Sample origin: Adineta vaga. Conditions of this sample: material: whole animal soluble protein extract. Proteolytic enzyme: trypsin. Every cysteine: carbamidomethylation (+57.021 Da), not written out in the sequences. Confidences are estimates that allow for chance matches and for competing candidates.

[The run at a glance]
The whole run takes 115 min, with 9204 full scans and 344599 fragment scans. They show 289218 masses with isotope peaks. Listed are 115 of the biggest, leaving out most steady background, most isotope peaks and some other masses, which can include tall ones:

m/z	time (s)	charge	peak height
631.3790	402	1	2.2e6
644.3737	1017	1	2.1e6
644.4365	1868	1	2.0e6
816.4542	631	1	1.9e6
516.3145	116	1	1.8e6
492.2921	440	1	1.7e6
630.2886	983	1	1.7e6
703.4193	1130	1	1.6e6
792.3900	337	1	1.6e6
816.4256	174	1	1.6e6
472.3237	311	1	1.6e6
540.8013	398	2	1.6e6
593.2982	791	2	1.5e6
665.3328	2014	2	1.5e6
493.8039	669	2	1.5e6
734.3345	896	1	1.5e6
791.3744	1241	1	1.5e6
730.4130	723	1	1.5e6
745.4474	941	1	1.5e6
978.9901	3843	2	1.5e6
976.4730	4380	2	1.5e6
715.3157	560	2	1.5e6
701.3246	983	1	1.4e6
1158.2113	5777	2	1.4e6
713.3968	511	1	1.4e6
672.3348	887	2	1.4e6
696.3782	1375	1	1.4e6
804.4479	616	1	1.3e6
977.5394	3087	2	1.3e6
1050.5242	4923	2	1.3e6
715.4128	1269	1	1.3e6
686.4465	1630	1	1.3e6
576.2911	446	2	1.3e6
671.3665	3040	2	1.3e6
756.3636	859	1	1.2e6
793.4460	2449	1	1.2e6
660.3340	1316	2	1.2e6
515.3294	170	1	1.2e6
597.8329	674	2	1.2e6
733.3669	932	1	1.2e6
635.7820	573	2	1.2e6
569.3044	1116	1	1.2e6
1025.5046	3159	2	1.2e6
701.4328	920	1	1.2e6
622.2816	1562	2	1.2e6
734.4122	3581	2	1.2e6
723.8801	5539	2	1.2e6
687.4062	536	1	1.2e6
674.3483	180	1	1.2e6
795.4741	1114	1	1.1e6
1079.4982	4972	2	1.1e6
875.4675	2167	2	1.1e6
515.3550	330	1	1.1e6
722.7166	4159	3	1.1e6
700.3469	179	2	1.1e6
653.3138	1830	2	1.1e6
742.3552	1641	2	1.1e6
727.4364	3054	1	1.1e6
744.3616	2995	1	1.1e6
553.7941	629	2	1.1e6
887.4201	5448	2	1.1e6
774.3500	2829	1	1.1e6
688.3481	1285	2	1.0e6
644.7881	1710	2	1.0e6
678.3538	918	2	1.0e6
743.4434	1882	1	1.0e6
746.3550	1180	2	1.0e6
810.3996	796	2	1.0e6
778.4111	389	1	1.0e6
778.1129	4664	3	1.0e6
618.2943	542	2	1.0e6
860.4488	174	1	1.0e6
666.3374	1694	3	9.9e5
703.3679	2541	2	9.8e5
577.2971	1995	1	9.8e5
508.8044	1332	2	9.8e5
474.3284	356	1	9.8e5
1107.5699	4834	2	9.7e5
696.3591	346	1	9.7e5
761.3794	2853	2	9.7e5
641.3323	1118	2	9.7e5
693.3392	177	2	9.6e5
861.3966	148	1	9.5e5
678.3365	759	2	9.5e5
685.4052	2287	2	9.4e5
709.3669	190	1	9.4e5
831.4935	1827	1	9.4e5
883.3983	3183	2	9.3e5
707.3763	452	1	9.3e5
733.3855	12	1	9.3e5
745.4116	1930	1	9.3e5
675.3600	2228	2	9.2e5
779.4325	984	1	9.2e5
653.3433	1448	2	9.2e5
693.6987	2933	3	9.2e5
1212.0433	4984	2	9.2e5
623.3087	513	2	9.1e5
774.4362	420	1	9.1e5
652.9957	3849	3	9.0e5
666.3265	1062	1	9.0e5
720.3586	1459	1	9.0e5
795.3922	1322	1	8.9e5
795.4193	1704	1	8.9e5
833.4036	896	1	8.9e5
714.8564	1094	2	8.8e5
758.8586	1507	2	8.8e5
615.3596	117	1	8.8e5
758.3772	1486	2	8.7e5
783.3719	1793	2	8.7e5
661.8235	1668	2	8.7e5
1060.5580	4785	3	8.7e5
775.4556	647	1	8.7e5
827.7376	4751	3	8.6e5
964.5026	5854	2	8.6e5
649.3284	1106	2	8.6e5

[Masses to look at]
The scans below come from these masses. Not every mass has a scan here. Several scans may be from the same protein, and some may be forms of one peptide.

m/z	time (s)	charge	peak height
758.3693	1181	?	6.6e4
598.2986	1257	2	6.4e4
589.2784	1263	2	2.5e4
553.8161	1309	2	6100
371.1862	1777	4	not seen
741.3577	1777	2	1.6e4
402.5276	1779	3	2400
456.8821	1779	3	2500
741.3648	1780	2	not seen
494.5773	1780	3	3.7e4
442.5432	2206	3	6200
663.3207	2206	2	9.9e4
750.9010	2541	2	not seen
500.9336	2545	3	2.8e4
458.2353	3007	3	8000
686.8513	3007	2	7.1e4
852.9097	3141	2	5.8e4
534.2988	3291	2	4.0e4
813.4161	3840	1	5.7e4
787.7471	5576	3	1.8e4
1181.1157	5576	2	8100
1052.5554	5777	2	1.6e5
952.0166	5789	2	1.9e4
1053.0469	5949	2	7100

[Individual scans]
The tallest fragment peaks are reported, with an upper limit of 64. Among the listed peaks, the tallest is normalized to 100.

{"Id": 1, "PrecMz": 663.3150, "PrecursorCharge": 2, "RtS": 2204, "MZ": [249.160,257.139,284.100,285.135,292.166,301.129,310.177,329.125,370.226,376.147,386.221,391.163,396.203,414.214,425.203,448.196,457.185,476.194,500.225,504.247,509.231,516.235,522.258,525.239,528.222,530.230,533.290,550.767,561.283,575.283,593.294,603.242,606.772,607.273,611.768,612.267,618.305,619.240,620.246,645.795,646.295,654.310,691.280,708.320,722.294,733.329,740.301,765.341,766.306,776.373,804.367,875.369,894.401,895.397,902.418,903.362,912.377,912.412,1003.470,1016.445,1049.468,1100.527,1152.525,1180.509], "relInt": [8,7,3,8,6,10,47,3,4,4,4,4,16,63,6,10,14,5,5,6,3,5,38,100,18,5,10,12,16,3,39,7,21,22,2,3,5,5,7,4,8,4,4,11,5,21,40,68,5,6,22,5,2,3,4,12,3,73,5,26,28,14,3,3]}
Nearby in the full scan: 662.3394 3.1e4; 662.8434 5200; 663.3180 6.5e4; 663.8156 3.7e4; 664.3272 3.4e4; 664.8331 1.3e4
Ions assigned: 249.160 [a2] | 257.139 [int. HF-CO] | 285.135 [int. HF] | 292.166 [y2-H2O] | 301.129 [int. YH] | 310.177 [y2] | 376.147 [int. PDY] | 386.221 [a3] | 391.163 [int. FGDA] | 396.203 [b3-H2O] | 414.214 [b3] | 425.203 [y3] | 448.196 [y8-NH3++] | 457.185 [int. HFGD] | 504.247 [y4-H2O] | 516.235 [y9-H2O++] | 522.258 [y4] | 525.239 [y9++] | 533.290 [a4] | 561.283 [b4] | 575.283 [y5-H2O] | 593.294 [y5] | 606.772 [y10++] | 607.273 [y10++ isotope] | 618.305 [b5] | 654.310 [parent-H2O++] | 708.320 [y6] | 733.329 [b6] | 765.341 [y7] | 776.373 [a7] | 804.367 [b7] | 894.401 [y8-H2O] | 912.412 [y8] | 1016.445 [b9] | 1049.468 [y9]
Best hit: LYHFGDAPDYK (0.99)
Protein: glutathione transferase (XAT740_LOCUS49248, A0A816BSQ1, Adineta ricciae)

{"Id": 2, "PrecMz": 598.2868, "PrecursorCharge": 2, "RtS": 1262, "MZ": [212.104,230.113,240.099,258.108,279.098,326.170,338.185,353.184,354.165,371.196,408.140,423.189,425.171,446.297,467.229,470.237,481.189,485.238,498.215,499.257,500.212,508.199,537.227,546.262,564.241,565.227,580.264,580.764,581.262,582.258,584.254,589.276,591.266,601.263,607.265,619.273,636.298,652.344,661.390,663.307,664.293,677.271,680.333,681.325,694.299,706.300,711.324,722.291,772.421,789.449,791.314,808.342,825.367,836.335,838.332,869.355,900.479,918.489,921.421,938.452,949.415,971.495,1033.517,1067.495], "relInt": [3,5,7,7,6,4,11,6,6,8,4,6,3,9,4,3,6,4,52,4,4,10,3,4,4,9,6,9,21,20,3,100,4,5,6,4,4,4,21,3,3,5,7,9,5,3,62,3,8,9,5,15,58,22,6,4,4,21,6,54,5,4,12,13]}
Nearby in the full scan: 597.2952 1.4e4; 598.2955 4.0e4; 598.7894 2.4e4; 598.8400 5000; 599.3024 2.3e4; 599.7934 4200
Ions assigned: 230.113 [a2] | 240.099 [b2-H2O] | 258.108 [b2] | 338.185 [y2] | 353.184 [b3-H2O] | 354.165 [b3-NH3] | 371.196 [b3] | 467.229 [b4-H2O] | 481.189 [y3-NH3] | 485.238 [b4] | 498.215 [y3] | 580.264 [y4-NH3] | 581.262 [b5-H2O] | 582.258 [b5-NH3] | 589.276 [parent-H2O++] | 680.333 [b6-H2O] | 681.325 [b6-NH3] | 694.299 [y5-NH3] | 711.324 [y5] | 808.342 [y6-NH3] | 825.367 [y6] | 921.421 [y7-NH3] | 938.452 [y7] | 1067.495 [y8]
Best hit: QELNNVCYR (0.90)
Protein: glutathione transferase (XAT740_LOCUS49248, A0A816BSQ1, Adineta ricciae)

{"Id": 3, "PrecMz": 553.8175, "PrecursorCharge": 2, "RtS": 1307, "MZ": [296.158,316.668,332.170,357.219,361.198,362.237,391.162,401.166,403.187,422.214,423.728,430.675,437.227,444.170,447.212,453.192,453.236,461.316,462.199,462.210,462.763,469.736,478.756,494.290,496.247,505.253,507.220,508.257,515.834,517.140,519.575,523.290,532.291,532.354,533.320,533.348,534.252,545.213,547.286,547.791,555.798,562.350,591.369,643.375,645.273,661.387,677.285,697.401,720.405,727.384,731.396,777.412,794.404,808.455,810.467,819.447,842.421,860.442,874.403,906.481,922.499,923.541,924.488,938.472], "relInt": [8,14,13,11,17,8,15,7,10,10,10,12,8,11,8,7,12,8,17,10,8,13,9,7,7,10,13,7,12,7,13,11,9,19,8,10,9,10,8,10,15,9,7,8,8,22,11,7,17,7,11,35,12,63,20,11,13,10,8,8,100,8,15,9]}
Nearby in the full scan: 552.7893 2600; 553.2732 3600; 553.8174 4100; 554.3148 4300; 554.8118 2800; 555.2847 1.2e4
Ions assigned: 362.237 [y3] | 391.162 [int. NFE] | 453.236 [y8-NH3++] | 461.316 [y4] | 462.199 [int. NFEA] | 532.354 [y5] | 643.375 [y6-H2O] | 661.387 [y6] | 727.384 [b7-H2O] | 808.455 [y7] | 922.499 [y8]
Best hit: AINFEAVSKK (0.95)
Protein: glutathione transferase (XAT740_LOCUS49248, A0A816BSQ1, Adineta ricciae)

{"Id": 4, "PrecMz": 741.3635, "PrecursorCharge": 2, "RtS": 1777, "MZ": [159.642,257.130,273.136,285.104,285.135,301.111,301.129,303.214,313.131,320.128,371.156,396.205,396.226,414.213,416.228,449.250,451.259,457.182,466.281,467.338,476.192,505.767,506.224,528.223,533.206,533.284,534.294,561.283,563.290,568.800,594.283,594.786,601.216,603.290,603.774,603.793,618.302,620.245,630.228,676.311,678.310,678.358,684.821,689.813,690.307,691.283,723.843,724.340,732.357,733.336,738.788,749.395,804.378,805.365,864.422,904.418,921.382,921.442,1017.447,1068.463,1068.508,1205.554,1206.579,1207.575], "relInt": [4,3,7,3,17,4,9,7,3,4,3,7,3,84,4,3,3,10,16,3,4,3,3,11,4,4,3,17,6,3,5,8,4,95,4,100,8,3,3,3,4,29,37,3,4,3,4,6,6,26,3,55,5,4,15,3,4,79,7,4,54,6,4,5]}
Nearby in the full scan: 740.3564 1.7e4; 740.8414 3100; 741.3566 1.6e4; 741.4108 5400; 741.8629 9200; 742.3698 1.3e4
Compared with scan 1, this peptide measures about 156.10 Da heavier. Shared peaks include that scan's b3, b4, b5 and b6. Moved by the same mass: that scan's y2 to 466.281 (y3 here), y4 to 678.358 (y5 here), y5 to 749.395 (y6 here), y6 to 864.422 (y7 here), y7 to 921.442 (y8 here).
Ions assigned: 273.136 [int. YH-CO] | 285.135 [int. HF] | 301.129 [int. YH] | 303.214 [y2] | 396.205 [b3-H2O] | 414.213 [b3] | 449.250 [y3-NH3] | 457.182 [int. HFGD] | 466.281 [y3] | 533.284 [a4] | 561.283 [b4] | 563.290 [y4-H2O] | 594.283 [y10-H2O++] | 603.290 [y10++] | 603.793 [y10++ isotope] | 618.302 [b5] | 676.311 [y11-NH3++] | 678.358 [y5] | 684.821 [y11++] | 732.357 [parent-H2O++] | 733.336 [b6] | 749.395 [y6] | 864.422 [y7] | 904.418 [y8-NH3] | 921.442 [y8] | 1068.508 [y9]
Best hit: LYHFGDAPDYKR (0.99)
Protein: glutathione transferase (XAT740_LOCUS49248, A0A816BSQ1, Adineta ricciae)

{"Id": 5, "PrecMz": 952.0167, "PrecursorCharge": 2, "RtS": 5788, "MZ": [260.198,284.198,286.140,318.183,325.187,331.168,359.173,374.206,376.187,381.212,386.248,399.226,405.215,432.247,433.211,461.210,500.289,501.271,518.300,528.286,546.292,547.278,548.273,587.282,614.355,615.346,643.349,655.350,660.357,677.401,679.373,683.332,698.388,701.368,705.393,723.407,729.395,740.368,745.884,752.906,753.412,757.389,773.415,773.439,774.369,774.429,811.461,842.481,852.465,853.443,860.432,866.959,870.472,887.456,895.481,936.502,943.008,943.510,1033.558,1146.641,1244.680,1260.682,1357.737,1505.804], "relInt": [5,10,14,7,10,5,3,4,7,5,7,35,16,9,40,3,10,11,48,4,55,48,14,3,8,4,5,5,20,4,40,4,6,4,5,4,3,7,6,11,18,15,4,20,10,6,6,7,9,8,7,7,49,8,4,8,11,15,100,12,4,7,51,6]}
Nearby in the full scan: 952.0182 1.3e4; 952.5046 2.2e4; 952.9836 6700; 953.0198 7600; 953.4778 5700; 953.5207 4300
Ions assigned: 260.198 [y2] | 284.198 [b3] | 286.140 [int. GLD] | 325.187 [int. PNL] | 359.173 [int. FPN] | 374.206 [int. LPY] | 376.187 [int. LDF] | 381.212 [b4-H2O] | 399.226 [b4] | 432.247 [y4] | 433.211 [int. GLDF] | 518.300 [a5] | 528.286 [b5-H2O] | 546.292 [b5] | 547.278 [y5] | 643.349 [b6] | 660.357 [y6] | 679.373 [y12++] | 698.388 [int. PNLPYL] | 729.395 [a7] | 740.368 [b7-NH3] | 752.906 [y13++] | 753.412 [y13++ isotope] | 757.389 [b7] | 773.439 [y7] | 842.481 [a8] | 852.465 [b8-H2O] | 853.443 [b8-NH3] | 866.959 [y15++] | 870.472 [b8] | 895.481 [y16++] | 936.502 [y8] | 943.008 [parent-H2O++] | 943.510 [parent-NH3++] | 1033.558 [y9] | 1146.641 [y10] | 1260.682 [y11] | 1357.737 [y12]
Best hit: LGLDFPNLPYLIDGDLK (0.80) / LGLDFPNLPYLLDGDLK (0.15)
Mass alone cannot separate the I and L versions.
Protein: glutathione transferase (XAT740_LOCUS49248, A0A816BSQ1, Adineta ricciae)

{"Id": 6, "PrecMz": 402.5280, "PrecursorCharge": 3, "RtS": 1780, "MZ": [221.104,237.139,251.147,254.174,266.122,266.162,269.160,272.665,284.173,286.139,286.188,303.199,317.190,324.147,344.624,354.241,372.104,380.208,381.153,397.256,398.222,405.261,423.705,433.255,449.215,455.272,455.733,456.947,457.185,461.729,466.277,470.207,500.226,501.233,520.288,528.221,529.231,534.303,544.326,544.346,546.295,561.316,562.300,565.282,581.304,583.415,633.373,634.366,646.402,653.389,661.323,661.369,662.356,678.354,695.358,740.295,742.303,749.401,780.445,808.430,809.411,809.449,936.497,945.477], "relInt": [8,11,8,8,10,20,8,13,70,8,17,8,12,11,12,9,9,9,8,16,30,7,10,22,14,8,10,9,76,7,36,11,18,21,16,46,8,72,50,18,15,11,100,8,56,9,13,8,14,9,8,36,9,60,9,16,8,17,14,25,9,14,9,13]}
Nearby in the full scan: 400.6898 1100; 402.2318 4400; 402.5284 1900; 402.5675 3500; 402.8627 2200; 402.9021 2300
Against scan 4, the neutral mass is about 276.15 Da lighter. The peaks in common include scan 4's y3, y5 and y6. Shifted by that mass: scan 4's b6 to 457.185 (b4 here).
Ions assigned: 286.188 [y2-NH3] | 324.147 [b3-H2O] | 423.705 [y7-H2O++] | 457.185 [b4] | 466.277 [y3] | 500.226 [a5] | 528.221 [b5] | 581.304 [y4] | 661.323 [y5-NH3] | 678.354 [y5] | 740.295 [b7] | 749.401 [y6]
Best hit: HFGDAPDYKR (0.70)
Protein: glutathione transferase (XAT740_LOCUS49248, A0A816BSQ1, Adineta ricciae), if the peptide is right

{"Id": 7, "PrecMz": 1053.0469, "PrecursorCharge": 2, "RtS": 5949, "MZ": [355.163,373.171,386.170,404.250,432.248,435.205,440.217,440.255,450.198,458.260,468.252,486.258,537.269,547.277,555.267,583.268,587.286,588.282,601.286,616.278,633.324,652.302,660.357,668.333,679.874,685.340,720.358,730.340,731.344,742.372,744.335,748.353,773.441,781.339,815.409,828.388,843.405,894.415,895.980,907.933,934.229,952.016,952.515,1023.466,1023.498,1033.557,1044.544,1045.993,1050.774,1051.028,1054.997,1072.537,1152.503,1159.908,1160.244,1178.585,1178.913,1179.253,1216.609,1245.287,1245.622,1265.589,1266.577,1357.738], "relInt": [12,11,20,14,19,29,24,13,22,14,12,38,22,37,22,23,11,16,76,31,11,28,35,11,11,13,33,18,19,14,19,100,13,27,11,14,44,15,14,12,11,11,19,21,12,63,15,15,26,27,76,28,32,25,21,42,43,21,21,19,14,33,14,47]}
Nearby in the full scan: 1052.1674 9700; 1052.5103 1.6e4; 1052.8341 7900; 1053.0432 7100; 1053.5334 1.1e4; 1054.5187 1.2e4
Ions assigned: 355.163 [b4-H2O] | 373.171 [b4] | 432.248 [y4] | 458.260 [a5] | 468.252 [b5-H2O] | 486.258 [b5] | 547.277 [y5] | 583.268 [b6-H2O] | 601.286 [b6] | 660.357 [y6] | 720.358 [a7] | 730.340 [b7-H2O] | 748.353 [b7] | 773.441 [y7] | 828.388 [b8-NH3] | 952.016 [y17++] | 952.515 [y17++ isotope] | 1033.557 [y9] | 1044.544 [parent-NH3++] | 1072.537 [b10] | 1357.738 [y12]
Best hit: N[+0.9840]SLGLDFPNLPYLIDGDLK (0.98)
Protein: glutathione transferase (XAT740_LOCUS49248, A0A816BSQ1, Adineta ricciae)

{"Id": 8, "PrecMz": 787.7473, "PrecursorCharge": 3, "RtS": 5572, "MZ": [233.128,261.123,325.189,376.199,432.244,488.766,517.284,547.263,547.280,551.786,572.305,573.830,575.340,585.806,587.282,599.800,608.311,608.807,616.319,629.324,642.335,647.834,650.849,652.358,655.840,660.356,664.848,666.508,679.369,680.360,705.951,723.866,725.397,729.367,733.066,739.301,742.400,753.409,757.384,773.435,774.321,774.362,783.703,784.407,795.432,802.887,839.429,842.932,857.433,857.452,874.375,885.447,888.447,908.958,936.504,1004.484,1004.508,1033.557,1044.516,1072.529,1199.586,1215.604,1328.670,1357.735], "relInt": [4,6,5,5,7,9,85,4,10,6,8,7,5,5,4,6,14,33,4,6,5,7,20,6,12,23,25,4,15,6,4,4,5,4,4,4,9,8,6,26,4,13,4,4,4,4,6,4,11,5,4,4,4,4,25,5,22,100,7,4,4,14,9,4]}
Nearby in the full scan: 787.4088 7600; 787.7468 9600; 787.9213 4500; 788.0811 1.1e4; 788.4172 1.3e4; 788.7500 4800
Relative to scan 7, the neutral mass is about 256.14 Da heavier. The peaks in common include scan 7's y4, y5, y6, y7, y9 and y12. Shifted by that mass: scan 7's b4 to 629.324 (b6 here), b5 to 742.400 (b7 here), b6 to 857.433 (b8 here), b7 to 1004.508 (b9 here), b10 to 1328.670 (b12 here).
Ions assigned: 233.128 [int. PY-CO] | 261.123 [int. PY] | 325.189 [int. PNL] | 432.244 [y4] | 517.284 [y9++] | 547.280 [y5] | 572.305 [b5] | 573.830 [y10++] | 599.800 [b11-NH3++] | 608.311 [b11++] | 629.324 [b6] | 642.335 [y6-H2O] | 655.840 [b12-H2O++] | 660.356 [y6] | 664.848 [b12++] | 679.369 [y12++] | 725.397 [b7-NH3] | 742.400 [b7] | 773.435 [y7] | 839.429 [b8-H2O] | 842.932 [b15-NH3++] | 857.433 [b8] | 936.504 [y8] | 1004.508 [b9] | 1033.557 [y9] | 1215.604 [b11] | 1328.670 [b12] | 1357.735 [y12]
Best hit: EKNSLGLDFPNLPYLIDGDLK (0.99)
Protein: glutathione transferase (XAT740_LOCUS49248, A0A816BSQ1, Adineta ricciae)

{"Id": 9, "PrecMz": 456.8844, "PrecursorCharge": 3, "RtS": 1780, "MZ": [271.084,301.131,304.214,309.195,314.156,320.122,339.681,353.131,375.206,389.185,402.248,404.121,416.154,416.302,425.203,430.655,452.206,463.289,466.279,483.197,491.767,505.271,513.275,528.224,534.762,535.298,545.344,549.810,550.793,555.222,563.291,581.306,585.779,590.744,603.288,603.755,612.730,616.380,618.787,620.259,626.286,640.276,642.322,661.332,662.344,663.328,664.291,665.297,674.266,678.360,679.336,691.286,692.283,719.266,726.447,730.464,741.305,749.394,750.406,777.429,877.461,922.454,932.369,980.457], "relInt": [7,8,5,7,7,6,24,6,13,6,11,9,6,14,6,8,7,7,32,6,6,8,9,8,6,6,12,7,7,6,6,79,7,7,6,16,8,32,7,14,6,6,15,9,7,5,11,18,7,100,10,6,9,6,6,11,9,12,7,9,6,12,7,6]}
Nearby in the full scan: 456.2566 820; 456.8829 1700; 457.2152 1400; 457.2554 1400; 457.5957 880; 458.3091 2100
Against scan 4, this peptide measures about 113.08 Da lighter. The peaks in common include that scan's y3, y5, y6 and y10++. Shifted by that mass: scan 4's b3 to 301.131 (b2 here).
Ions assigned: 301.131 [b2] | 339.681 [y5++] | 375.206 [y6++] | 466.279 [y3] | 534.762 [y9++] | 563.291 [y4-H2O] | 581.306 [y4] | 603.288 [y10++] | 661.332 [y5-NH3] | 678.360 [y5] | 691.286 [b6] | 749.394 [y6]
Best hit: YHFGDAPDYKR (0.99)
Protein: glutathione transferase (XAT740_LOCUS49248, A0A816BSQ1, Adineta ricciae)

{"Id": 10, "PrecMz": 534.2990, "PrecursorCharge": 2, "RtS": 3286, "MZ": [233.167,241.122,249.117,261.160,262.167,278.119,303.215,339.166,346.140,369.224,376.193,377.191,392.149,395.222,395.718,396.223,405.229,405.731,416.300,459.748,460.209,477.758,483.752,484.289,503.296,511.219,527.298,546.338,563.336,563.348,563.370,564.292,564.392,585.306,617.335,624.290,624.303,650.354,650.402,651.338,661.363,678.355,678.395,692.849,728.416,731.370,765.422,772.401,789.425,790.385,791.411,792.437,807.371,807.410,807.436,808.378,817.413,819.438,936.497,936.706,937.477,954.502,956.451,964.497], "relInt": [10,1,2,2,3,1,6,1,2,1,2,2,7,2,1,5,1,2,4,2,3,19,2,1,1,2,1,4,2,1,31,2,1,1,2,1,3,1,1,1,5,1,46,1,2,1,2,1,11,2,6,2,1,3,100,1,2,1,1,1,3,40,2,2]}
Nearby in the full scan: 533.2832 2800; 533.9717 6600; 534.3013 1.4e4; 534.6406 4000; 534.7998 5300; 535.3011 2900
Ions assigned: 233.167 [a2] | 261.160 [b2] | 303.215 [y2] | 392.149 [int. FED] | 416.300 [y3] | 477.758 [y7++] | 546.338 [y4-NH3] | 563.370 [y4] | 661.363 [y5-NH3] | 678.395 [y5] | 789.425 [y6-H2O] | 807.436 [y6] | 936.497 [y7-H2O] | 937.477 [y7-NH3] | 954.502 [y7]
Best hit: LFEDFLKR (0.99)
Protein: a variant or close relative of glutathione transferase (XAT740_LOCUS49248, A0A816BSQ1, Adineta ricciae)

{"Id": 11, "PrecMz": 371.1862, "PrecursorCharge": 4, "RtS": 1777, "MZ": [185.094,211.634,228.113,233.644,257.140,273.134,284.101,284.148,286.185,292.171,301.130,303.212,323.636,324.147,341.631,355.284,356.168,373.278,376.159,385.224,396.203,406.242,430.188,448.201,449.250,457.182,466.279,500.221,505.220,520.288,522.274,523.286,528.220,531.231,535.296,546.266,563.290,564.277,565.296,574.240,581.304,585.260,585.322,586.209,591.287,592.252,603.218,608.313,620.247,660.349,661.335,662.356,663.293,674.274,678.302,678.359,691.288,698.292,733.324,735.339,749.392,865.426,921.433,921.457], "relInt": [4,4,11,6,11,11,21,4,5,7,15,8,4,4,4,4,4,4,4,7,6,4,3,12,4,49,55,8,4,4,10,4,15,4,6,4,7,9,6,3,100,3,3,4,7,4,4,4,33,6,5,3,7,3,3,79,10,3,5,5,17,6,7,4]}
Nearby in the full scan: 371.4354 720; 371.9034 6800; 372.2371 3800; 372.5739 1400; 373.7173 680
The same neutral mass as scan 4, in a different charge state and at about the same time. Shared peaks include scan 4's b6, y2, y3, y5, y6 and y8.
Ions assigned: 233.644 [y3++] | 273.134 [int. YH-CO] | 286.185 [y2-NH3] | 301.130 [int. YH] | 303.212 [y2] | 396.203 [b3-H2O] | 449.250 [y3-NH3] | 457.182 [int. HFGD] | 466.279 [y3] | 505.220 [int. YHFG] | 563.290 [y4-H2O] | 564.277 [y4-NH3] | 581.304 [y4] | 660.349 [y5-H2O] | 661.335 [y5-NH3] | 678.359 [y5] | 733.324 [b6] | 749.392 [y6] | 921.433 [y8]
Best hit: LYHFGDAPDYKR (0.99)
Protein: glutathione transferase (XAT740_LOCUS49248, A0A816BSQ1, Adineta ricciae)

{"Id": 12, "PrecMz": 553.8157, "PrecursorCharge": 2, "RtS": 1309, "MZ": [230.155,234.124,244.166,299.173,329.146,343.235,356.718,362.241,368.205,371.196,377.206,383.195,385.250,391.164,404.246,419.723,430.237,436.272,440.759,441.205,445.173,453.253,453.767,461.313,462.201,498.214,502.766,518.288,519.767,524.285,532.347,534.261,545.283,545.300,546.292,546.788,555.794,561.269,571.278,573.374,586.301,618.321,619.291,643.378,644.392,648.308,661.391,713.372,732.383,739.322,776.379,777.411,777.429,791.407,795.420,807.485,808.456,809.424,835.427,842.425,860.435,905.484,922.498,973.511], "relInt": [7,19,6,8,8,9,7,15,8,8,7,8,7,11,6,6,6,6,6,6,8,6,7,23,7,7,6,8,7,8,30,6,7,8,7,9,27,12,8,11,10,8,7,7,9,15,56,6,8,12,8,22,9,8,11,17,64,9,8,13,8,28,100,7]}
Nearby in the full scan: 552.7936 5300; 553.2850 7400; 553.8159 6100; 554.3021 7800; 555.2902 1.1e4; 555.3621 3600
Same precursor as scan 3 and at about the same time. Recurring here: that scan's y3, y4, y5, y6, y7 and y8.
Ions assigned: 299.173 [b3] | 362.241 [y3] | 391.164 [int. NFE] | 461.313 [y4] | 462.201 [int. NFEA] | 518.288 [y9++] | 532.347 [y5] | 545.300 [parent-NH3++] | 643.378 [y6-H2O] | 661.391 [y6] | 808.456 [y7] | 905.484 [y8-NH3] | 922.498 [y8]
Best hit: AINFEAVSKK (0.99)
Protein: glutathione transferase (XAT740_LOCUS49248, A0A816BSQ1, Adineta ricciae)

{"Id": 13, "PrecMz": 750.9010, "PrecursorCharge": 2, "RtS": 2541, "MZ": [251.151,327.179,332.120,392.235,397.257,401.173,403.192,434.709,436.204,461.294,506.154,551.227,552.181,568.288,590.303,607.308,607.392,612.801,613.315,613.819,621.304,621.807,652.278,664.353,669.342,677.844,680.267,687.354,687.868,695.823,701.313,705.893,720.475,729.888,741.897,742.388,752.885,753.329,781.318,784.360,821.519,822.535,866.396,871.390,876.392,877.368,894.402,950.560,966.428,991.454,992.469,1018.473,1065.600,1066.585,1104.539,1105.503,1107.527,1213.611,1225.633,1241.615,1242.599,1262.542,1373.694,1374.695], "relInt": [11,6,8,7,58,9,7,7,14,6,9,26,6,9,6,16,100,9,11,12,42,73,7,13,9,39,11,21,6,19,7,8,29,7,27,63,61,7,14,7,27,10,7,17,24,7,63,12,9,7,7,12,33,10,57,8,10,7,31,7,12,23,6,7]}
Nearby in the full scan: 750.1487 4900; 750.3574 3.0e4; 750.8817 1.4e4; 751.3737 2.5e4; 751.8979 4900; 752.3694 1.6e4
Ions assigned: 251.151 [int. IH] | 397.257 [y3] | 436.204 [b3] | 506.154 [int. CDET] | 551.227 [b4] | 607.392 [y5] | 613.315 [y10++] | 613.819 [y10++ isotope] | 621.304 [b10++] | 652.278 [a5] | 669.342 [b11-NH3++] | 677.844 [b11++] | 680.267 [b5] | 720.475 [y6] | 741.897 [parent-H2O++] | 742.388 [parent-NH3++] | 781.318 [b6] | 821.519 [y7] | 876.392 [b7-H2O] | 877.368 [b7-NH3] | 894.402 [b7] | 950.560 [y8] | 991.454 [b8] | 1065.600 [y9] | 1104.539 [b9] | 1213.611 [a10] | 1225.633 [y10] | 1241.615 [b10]
Best hit: KFCDETLPIHLK (0.99)
Protein: glutathione transferase (XAT740_LOCUS49248, A0A816BSQ1, Adineta ricciae)

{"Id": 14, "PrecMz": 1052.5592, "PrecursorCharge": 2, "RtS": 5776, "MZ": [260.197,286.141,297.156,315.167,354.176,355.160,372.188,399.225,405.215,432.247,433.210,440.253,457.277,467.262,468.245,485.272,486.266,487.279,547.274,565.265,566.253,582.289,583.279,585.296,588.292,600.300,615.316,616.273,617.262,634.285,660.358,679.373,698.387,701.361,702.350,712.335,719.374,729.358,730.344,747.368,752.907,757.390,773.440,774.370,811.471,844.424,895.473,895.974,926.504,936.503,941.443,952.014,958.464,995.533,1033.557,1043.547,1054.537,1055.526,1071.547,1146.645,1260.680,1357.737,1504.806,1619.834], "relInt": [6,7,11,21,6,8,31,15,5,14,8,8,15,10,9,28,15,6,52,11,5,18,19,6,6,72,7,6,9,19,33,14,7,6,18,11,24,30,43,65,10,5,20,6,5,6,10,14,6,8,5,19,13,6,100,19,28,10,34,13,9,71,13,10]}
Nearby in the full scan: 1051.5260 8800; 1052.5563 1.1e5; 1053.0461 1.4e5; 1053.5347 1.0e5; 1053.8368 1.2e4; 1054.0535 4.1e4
Against scan 7, the neutral mass is about 0.98 Da lighter. The peaks in common include scan 7's y4, y5, y6, y7, y9, y12 and y17++. Shifted by that mass: scan 7's b4 to 372.188, b5 to 485.272, b6 to 600.300, b7 to 747.368, b10 to 1071.547.
Ions assigned: 260.197 [y2] | 286.141 [int. GLD] | 297.156 [b3-H2O] | 315.167 [b3] | 354.176 [b4-H2O] | 355.160 [b4-NH3] | 372.188 [b4] | 399.225 [int. LGLD] | 432.247 [y4] | 433.210 [int. GLDF] | 457.277 [a5] | 467.262 [b5-H2O] | 468.245 [b5-NH3] | 485.272 [b5] | 547.274 [y5] | 582.289 [b6-H2O] | 600.300 [b6] | 660.358 [y6] | 679.373 [y12++] | 698.387 [int. PNLPYL] | 719.374 [a7] | 729.358 [b7-H2O] | 730.344 [b7-NH3] | 747.368 [b7] | 752.907 [y13++] | 773.440 [y7] | 844.424 [b8] | 895.473 [y16++] | 895.974 [y16++ isotope] | 936.503 [y8] | 941.443 [b9-NH3] | 952.014 [y17++] | 958.464 [b9] | 995.533 [y18++] | 1033.557 [y9] | 1043.547 [parent-H2O++] | 1071.547 [b10] | 1146.645 [y10] | 1260.680 [y11] | 1357.737 [y12] | 1504.806 [y13] | 1619.834 [y14]
Best hit: NSLGLDFPNLPYLIDGDLK (0.99)
Protein: glutathione transferase (XAT740_LOCUS49248, A0A816BSQ1, Adineta ricciae)

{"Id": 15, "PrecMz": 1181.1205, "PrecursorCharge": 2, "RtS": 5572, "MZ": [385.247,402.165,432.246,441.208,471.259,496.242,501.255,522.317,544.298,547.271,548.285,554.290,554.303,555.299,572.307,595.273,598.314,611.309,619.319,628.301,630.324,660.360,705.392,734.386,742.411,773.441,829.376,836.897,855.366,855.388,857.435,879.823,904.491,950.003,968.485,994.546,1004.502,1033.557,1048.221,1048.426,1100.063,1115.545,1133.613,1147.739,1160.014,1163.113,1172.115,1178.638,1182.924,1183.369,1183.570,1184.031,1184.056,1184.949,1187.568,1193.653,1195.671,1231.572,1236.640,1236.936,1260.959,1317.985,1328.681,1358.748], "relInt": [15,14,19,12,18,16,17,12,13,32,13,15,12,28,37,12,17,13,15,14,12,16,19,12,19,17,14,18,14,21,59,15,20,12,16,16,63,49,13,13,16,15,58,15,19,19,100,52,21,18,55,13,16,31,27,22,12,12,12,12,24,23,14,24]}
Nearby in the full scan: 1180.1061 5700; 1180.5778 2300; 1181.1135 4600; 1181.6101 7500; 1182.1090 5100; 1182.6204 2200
The same neutral mass as scan 8, in a different charge state and at about the same time. Recurring here: scan 8's b8, b9, b12, y4, y5, y6, y7 and y9.
Ions assigned: 432.246 [y4] | 441.208 [b4-H2O] | 547.271 [y5] | 554.290 [b5-H2O] | 572.307 [b5] | 611.309 [b6-H2O] | 660.360 [y6] | 742.411 [b7] | 773.441 [y7] | 857.435 [b8] | 1004.502 [b9] | 1033.557 [y9] | 1172.115 [parent-H2O++] | 1328.681 [b12]
Best hit: EKNSLGLDFPNLPYLIDGDLK (0.90)
Protein: glutathione transferase (XAT740_LOCUS49248, A0A816BSQ1, Adineta ricciae)

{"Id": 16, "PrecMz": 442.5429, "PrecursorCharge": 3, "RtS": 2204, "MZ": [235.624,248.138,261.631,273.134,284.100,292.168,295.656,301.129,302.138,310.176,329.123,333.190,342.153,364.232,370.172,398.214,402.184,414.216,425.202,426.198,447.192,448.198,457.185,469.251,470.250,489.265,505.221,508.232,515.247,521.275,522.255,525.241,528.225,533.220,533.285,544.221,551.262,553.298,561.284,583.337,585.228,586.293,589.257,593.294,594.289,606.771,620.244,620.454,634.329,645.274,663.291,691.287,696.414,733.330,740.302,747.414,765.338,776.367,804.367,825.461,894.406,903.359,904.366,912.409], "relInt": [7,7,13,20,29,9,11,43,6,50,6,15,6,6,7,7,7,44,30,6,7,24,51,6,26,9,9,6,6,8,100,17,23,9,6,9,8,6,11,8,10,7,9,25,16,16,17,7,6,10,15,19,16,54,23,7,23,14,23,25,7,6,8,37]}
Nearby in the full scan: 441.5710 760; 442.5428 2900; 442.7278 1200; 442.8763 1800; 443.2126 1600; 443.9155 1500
Same neutral mass as scan 1, in a different charge state and at about the same time. Recurring here: scan 1's y2, y3, y4, y5, y7, y8, y9++ and y10++.
Ions assigned: 261.631 [y4++] | 273.134 [int. YH-CO] | 292.168 [y2-H2O] | 301.129 [int. YH] | 310.176 [y2] | 342.153 [int. HFG] | 414.216 [b3] | 425.202 [y3] | 448.198 [y8-NH3++] | 457.185 [int. HFGD] | 505.221 [int. YHFG] | 522.255 [y4] | 525.241 [y9++] | 533.285 [a4] | 561.284 [b4] | 593.294 [y5] | 606.771 [y10++] | 691.287 [y6-NH3] | 733.330 [b6] | 765.338 [y7] | 776.367 [a7] | 804.367 [b7] | 894.406 [y8-H2O] | 912.409 [y8]
Best hit: LYHFGDAPDYK (0.99)
Protein: glutathione transferase (XAT740_LOCUS49248, A0A816BSQ1, Adineta ricciae)

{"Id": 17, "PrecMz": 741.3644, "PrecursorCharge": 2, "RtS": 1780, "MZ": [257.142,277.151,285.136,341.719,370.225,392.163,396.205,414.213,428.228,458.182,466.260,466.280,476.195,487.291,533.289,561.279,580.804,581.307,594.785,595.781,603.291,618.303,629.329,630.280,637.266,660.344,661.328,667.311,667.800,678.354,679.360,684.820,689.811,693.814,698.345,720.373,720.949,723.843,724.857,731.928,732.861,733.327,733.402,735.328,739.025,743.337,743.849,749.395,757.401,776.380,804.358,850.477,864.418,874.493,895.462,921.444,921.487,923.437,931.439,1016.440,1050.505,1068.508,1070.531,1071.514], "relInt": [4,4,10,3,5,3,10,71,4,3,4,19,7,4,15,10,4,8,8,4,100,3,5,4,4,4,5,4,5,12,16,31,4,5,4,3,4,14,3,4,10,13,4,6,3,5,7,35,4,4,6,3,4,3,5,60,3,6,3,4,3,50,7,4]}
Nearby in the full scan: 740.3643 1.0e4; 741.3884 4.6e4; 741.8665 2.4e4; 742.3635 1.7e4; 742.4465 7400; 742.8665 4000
The same neutral mass as scan 11, at another charge and at about the same time. Shared peaks include that scan's b6, y3, y4, y5, y6 and y8.
Ions assigned: 277.151 [b2] | 285.136 [int. HF] | 396.205 [b3-H2O] | 414.213 [b3] | 466.280 [y3] | 533.289 [a4] | 561.279 [b4] | 581.307 [y4] | 594.785 [y10-NH3++] | 603.291 [y10++] | 618.303 [b5] | 660.344 [y5-H2O] | 661.328 [y5-NH3] | 678.354 [y5] | 684.820 [y11++] | 732.861 [parent-NH3++] | 733.327 [b6] | 749.395 [y6] | 804.358 [b7] | 864.418 [y7] | 921.444 [y8] | 1016.440 [b9] | 1050.505 [y9-H2O] | 1068.508 [y9]
Best hit: LYHFGDAPDYKR (0.99)
Protein: glutathione transferase (XAT740_LOCUS49248, A0A816BSQ1, Adineta ricciae)

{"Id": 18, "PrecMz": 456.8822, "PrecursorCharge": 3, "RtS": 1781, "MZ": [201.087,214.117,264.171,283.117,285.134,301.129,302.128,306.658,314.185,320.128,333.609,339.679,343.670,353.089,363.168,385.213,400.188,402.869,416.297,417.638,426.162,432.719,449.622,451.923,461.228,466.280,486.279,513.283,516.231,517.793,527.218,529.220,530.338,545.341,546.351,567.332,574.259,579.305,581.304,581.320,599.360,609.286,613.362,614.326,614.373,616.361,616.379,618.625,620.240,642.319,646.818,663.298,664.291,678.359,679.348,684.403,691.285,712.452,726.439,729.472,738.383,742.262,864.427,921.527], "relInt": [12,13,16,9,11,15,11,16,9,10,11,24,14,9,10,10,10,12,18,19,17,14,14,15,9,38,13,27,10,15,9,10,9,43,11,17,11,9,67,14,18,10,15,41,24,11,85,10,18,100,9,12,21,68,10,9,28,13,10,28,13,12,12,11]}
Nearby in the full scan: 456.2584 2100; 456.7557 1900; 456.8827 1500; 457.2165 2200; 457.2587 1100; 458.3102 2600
Same precursor as scan 9 and at about the same time. Shared peaks include scan 9's b2, b6, y3, y4, y5 and y5++.
Ions assigned: 283.117 [b2-H2O] | 301.129 [b2] | 339.679 [y5++] | 432.719 [y7++] | 461.228 [y8++] | 466.280 [y3] | 581.304 [y4] | 620.240 [b5] | 678.359 [y5] | 691.285 [b6] | 864.427 [y7]
Best hit: YHFGDAPDYKR (0.99)
Protein: glutathione transferase (XAT740_LOCUS49248, A0A816BSQ1, Adineta ricciae)

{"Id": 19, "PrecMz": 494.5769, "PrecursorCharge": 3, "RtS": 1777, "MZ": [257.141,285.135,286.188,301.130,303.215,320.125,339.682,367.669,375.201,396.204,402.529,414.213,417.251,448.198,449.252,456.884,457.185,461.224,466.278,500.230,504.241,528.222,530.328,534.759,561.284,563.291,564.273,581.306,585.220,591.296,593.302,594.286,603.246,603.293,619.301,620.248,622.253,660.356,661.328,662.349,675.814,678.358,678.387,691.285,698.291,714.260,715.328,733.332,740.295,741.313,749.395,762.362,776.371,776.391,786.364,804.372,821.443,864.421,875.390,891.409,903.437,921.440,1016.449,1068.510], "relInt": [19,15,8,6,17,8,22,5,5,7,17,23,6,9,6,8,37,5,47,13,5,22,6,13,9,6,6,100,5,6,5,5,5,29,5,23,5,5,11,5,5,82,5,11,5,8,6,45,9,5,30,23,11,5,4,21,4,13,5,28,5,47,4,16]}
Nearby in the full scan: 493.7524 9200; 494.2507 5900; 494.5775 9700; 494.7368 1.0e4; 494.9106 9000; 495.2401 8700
Same neutral mass as scan 4, at another charge and at about the same time. Shared peaks include scan 4's y2, y3, y5, y6, y7, y8, y9 and y10++.
Ions assigned: 257.141 [int. HF-CO] | 285.135 [int. HF] | 286.188 [y2-NH3] | 301.130 [int. YH] | 303.215 [y2] | 320.125 [int. FGD] | 339.682 [y5++] | 375.201 [y6++] | 396.204 [b3-H2O] | 402.529 [y10+++] | 414.213 [b3] | 448.198 [int. YHF] | 449.252 [y3-NH3] | 456.884 [y11+++] | 457.185 [int. HFGD] | 461.224 [y8++] | 466.278 [y3] | 534.759 [y9++] | 561.284 [b4] | 563.291 [y4-H2O] | 564.273 [y4-NH3] | 581.306 [y4] | 594.286 [y10-H2O++] | 603.293 [y10++] | 661.328 [y5-NH3] | 675.814 [y11-H2O++] | 678.358 [y5] | 715.328 [b6-H2O] | 733.332 [b6] | 749.395 [y6] | 776.371 [a7] | 786.364 [b7-H2O] | 804.372 [b7] | 864.421 [y7] | 903.437 [y8-H2O] | 921.440 [y8] | 1016.449 [b9] | 1068.510 [y9]
Best hit: LYHFGDAPDYKR (0.99)
Protein: glutathione transferase (XAT740_LOCUS49248, A0A816BSQ1, Adineta ricciae)

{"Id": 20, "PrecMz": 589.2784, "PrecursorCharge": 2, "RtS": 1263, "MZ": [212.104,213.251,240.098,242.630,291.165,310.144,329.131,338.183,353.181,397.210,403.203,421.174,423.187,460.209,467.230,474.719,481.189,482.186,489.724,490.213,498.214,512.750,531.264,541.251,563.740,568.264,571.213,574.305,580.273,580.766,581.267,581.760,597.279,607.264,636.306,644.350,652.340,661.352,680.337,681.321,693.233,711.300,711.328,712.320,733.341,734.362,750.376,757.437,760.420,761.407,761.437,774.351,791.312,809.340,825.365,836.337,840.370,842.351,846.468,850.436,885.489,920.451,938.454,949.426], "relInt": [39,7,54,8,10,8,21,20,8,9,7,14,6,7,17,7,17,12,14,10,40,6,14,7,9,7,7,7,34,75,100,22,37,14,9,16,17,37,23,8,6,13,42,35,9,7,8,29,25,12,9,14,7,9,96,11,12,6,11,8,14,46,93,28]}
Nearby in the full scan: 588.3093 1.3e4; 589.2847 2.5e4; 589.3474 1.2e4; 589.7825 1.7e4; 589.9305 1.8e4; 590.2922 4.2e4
Against scan 2, the neutral mass is about 18.02 Da lighter. The peaks in common include that scan's y2, y3, y5, y6 and y7. Shifted by that mass: scan 2's b2 to 240.098, b3 to 353.181, b4 to 467.230.
Ions assigned: 212.104 [a2] | 240.098 [b2] | 338.183 [y2] | 353.181 [b3] | 467.230 [b4] | 481.189 [y3-NH3] | 498.214 [y3] | 580.273 [parent-H2O++] | 580.766 [parent-NH3++] | 581.267 [b5] | 597.279 [y4] | 652.340 [a6] | 680.337 [b6] | 711.328 [y5] | 825.365 [y6] | 840.370 [b7] | 938.454 [y7]
Best hit: QE[-18.0106]LNNVCYR (0.85)
Protein: glutathione transferase (XAT740_LOCUS49248, A0A816BSQ1, Adineta ricciae)

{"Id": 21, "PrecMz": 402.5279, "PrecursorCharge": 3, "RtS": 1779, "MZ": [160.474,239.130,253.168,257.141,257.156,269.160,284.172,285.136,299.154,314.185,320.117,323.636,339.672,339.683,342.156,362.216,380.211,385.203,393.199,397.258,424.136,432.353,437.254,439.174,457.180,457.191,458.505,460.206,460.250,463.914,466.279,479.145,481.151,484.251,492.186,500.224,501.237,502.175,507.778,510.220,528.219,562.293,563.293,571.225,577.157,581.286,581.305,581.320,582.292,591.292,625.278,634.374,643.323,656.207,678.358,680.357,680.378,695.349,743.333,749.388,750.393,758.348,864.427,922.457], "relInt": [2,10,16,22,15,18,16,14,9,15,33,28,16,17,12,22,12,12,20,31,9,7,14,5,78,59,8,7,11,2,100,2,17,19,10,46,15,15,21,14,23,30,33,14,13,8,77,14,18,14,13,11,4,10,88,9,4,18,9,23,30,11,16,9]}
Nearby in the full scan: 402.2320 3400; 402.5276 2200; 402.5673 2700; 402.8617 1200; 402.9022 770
Against scan 18, this peptide measures about 163.06 Da lighter. The two peak together, so the shorter may have broken off the longer in the ion source. Recurring here: scan 18's y3, y4, y5, y5++ and y7. Shifted by that mass: scan 18's b5 to 457.180 (b4 here), b6 to 528.219 (b5 here).
Ions assigned: 257.141 [a2] | 285.136 [b2] | 339.683 [y5++] | 342.156 [b3] | 439.174 [b4-H2O] | 457.180 [b4] | 466.279 [y3] | 500.224 [a5] | 510.220 [b5-H2O] | 528.219 [b5] | 563.293 [y4-H2O] | 581.305 [y4] | 625.278 [b6] | 678.358 [y5] | 749.388 [y6] | 864.427 [y7]
Best hit: HFGDAPDYKR (0.99)
Protein: glutathione transferase (XAT740_LOCUS49248, A0A816BSQ1, Adineta ricciae)

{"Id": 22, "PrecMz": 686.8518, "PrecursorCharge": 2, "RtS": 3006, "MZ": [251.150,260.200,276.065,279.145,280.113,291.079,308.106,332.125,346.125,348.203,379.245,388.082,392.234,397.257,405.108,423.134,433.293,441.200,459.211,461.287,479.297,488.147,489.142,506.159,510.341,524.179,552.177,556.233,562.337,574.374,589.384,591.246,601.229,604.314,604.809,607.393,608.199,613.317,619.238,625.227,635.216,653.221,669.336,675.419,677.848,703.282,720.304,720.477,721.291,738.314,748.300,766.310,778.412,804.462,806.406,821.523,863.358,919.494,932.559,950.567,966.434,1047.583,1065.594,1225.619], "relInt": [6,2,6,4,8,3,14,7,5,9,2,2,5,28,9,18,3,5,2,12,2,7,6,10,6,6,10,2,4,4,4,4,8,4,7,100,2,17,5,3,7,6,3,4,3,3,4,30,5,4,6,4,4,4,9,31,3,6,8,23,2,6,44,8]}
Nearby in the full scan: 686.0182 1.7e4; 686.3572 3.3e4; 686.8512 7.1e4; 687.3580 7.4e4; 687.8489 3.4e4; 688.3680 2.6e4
Compared with scan 13, this peptide measures about 128.10 Da lighter. The peaks in common include scan 13's y3, y5, y6, y7, y8, y9, y10 and y10++. Shifted by that mass: that scan's b3 to 308.106 (b2 here), b4 to 423.134 (b3 here), b5 to 552.177 (b4 here), b6 to 653.221 (b5 here), b7 to 766.310 (b6 here).
Ions assigned: 251.150 [int. IH] | 260.200 [y2] | 276.065 [int. CD] | 280.113 [a2] | 308.106 [b2] | 346.125 [int. DET] | 348.203 [int. PIH] | 379.245 [y3-H2O] | 397.257 [y3] | 405.108 [int. CDE] | 423.134 [b3] | 459.211 [int. DETL] | 461.287 [int. LPIH] | 506.159 [int. CDET] | 510.341 [y4] | 524.179 [a4] | 552.177 [b4] | 604.314 [y10-H2O++] | 604.809 [y10-NH3++] | 607.393 [y5] | 613.317 [y10++] | 625.227 [a5] | 635.216 [b5-H2O] | 653.221 [b5] | 677.848 [parent-H2O++] | 720.477 [y6] | 738.314 [a6] | 748.300 [b6-H2O] | 766.310 [b6] | 821.523 [y7] | 863.358 [b7] | 932.559 [y8-H2O] | 950.567 [y8] | 1047.583 [y9-H2O] | 1065.594 [y9] | 1225.619 [y10]
Best hit: FCDETLPIHLK (0.99)
Protein: glutathione transferase (XAT740_LOCUS49248, A0A816BSQ1, Adineta ricciae)

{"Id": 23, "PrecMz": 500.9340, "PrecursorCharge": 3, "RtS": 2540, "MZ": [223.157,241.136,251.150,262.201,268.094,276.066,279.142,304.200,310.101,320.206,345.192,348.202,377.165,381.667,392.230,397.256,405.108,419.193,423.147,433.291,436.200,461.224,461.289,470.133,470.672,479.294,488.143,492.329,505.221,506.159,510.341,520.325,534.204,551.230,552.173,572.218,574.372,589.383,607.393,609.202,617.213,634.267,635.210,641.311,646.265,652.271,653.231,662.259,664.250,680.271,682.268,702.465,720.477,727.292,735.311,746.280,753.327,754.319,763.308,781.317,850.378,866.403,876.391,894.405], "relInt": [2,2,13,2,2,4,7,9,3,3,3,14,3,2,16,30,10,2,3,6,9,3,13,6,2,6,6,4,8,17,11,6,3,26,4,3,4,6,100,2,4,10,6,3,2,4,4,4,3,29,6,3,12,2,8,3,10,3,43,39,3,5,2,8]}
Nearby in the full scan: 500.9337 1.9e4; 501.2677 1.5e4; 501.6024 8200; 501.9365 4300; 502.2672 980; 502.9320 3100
Same neutral mass as scan 13, at another charge and at about the same time. Recurring here: scan 13's b3, b4, b5, b6, b7, y3, y5 and y6.
Ions assigned: 223.157 [int. IH-CO] | 251.150 [int. IH] | 276.066 [int. CD] | 304.200 [y5++] | 348.202 [int. PIH] | 397.256 [y3] | 405.108 [int. CDE] | 436.200 [b3] | 461.289 [int. LPIH] | 492.329 [y4-H2O] | 510.341 [y4] | 534.204 [b4-NH3] | 551.230 [b4] | 552.173 [int. FCDE] | 607.393 [y5] | 652.271 [a5] | 662.259 [b5-H2O] | 680.271 [b5] | 720.477 [y6] | 753.327 [a6] | 763.308 [b6-H2O] | 781.317 [b6] | 866.403 [a7] | 876.391 [b7-H2O] | 894.405 [b7]
Best hit: KFCDETLPIHLK (0.99)
Protein: glutathione transferase (XAT740_LOCUS49248, A0A816BSQ1, Adineta ricciae)

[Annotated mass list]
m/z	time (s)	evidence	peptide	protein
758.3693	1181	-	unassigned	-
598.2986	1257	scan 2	QELNNVCYR	glutathione transferase (A0A816BSQ1)
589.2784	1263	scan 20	QE[-18.0106]LNNVCYR	glutathione transferase (A0A816BSQ1)
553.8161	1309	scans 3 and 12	AINFEAVSKK	glutathione transferase (A0A816BSQ1)
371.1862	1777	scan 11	LYHFGDAPDYKR	glutathione transferase (A0A816BSQ1)
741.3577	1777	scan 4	LYHFGDAPDYKR	glutathione transferase (A0A816BSQ1)
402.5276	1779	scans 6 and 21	HFGDAPDYKR	glutathione transferase (A0A816BSQ1)
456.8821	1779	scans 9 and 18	YHFGDAPDYKR	glutathione transferase (A0A816BSQ1)
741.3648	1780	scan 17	LYHFGDAPDYKR	glutathione transferase (A0A816BSQ1)
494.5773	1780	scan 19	LYHFGDAPDYKR	glutathione transferase (A0A816BSQ1)
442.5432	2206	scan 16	LYHFGDAPDYK	glutathione transferase (A0A816BSQ1)
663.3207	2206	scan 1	LYHFGDAPDYK	glutathione transferase (A0A816BSQ1)
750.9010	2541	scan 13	KFCDETLPIHLK	glutathione transferase (A0A816BSQ1)
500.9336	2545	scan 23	KFCDETLPIHLK	glutathione transferase (A0A816BSQ1)
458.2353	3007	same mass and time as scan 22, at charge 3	FCDETLPIHLK	glutathione transferase (A0A816BSQ1)
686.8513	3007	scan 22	FCDETLPIHLK	glutathione transferase (A0A816BSQ1)
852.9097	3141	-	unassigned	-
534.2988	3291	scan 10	LFEDFLKR	a variant or close relative of glutathione transferase (A0A816BSQ1)
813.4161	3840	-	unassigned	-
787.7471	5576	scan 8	EKNSLGLDFPNLPYLIDGDLK	glutathione transferase (A0A816BSQ1)
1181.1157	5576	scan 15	EKNSLGLDFPNLPYLIDGDLK	glutathione transferase (A0A816BSQ1)
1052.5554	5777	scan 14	NSLGLDFPNLPYLIDGDLK	glutathione transferase (A0A816BSQ1)
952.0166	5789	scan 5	LGLDFPNLPYLIDGDLK (I or L uncertain)	glutathione transferase (A0A816BSQ1)
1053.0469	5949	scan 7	N[+0.9840]SLGLDFPNLPYLIDGDLK	glutathione transferase (A0A816BSQ1)

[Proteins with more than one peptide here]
- Scans 1, 2, 3, 4, 5, 7, 8, 9, 10, 11, 12, 13, 14, 15, 16, 17, 18, 19, 20, 21, 22 and 23: 12 peptides of glutathione transferase (XAT740_LOCUS49248, A0A816BSQ1, Adineta ricciae) or of its close relatives. Scan 6 may belong here too.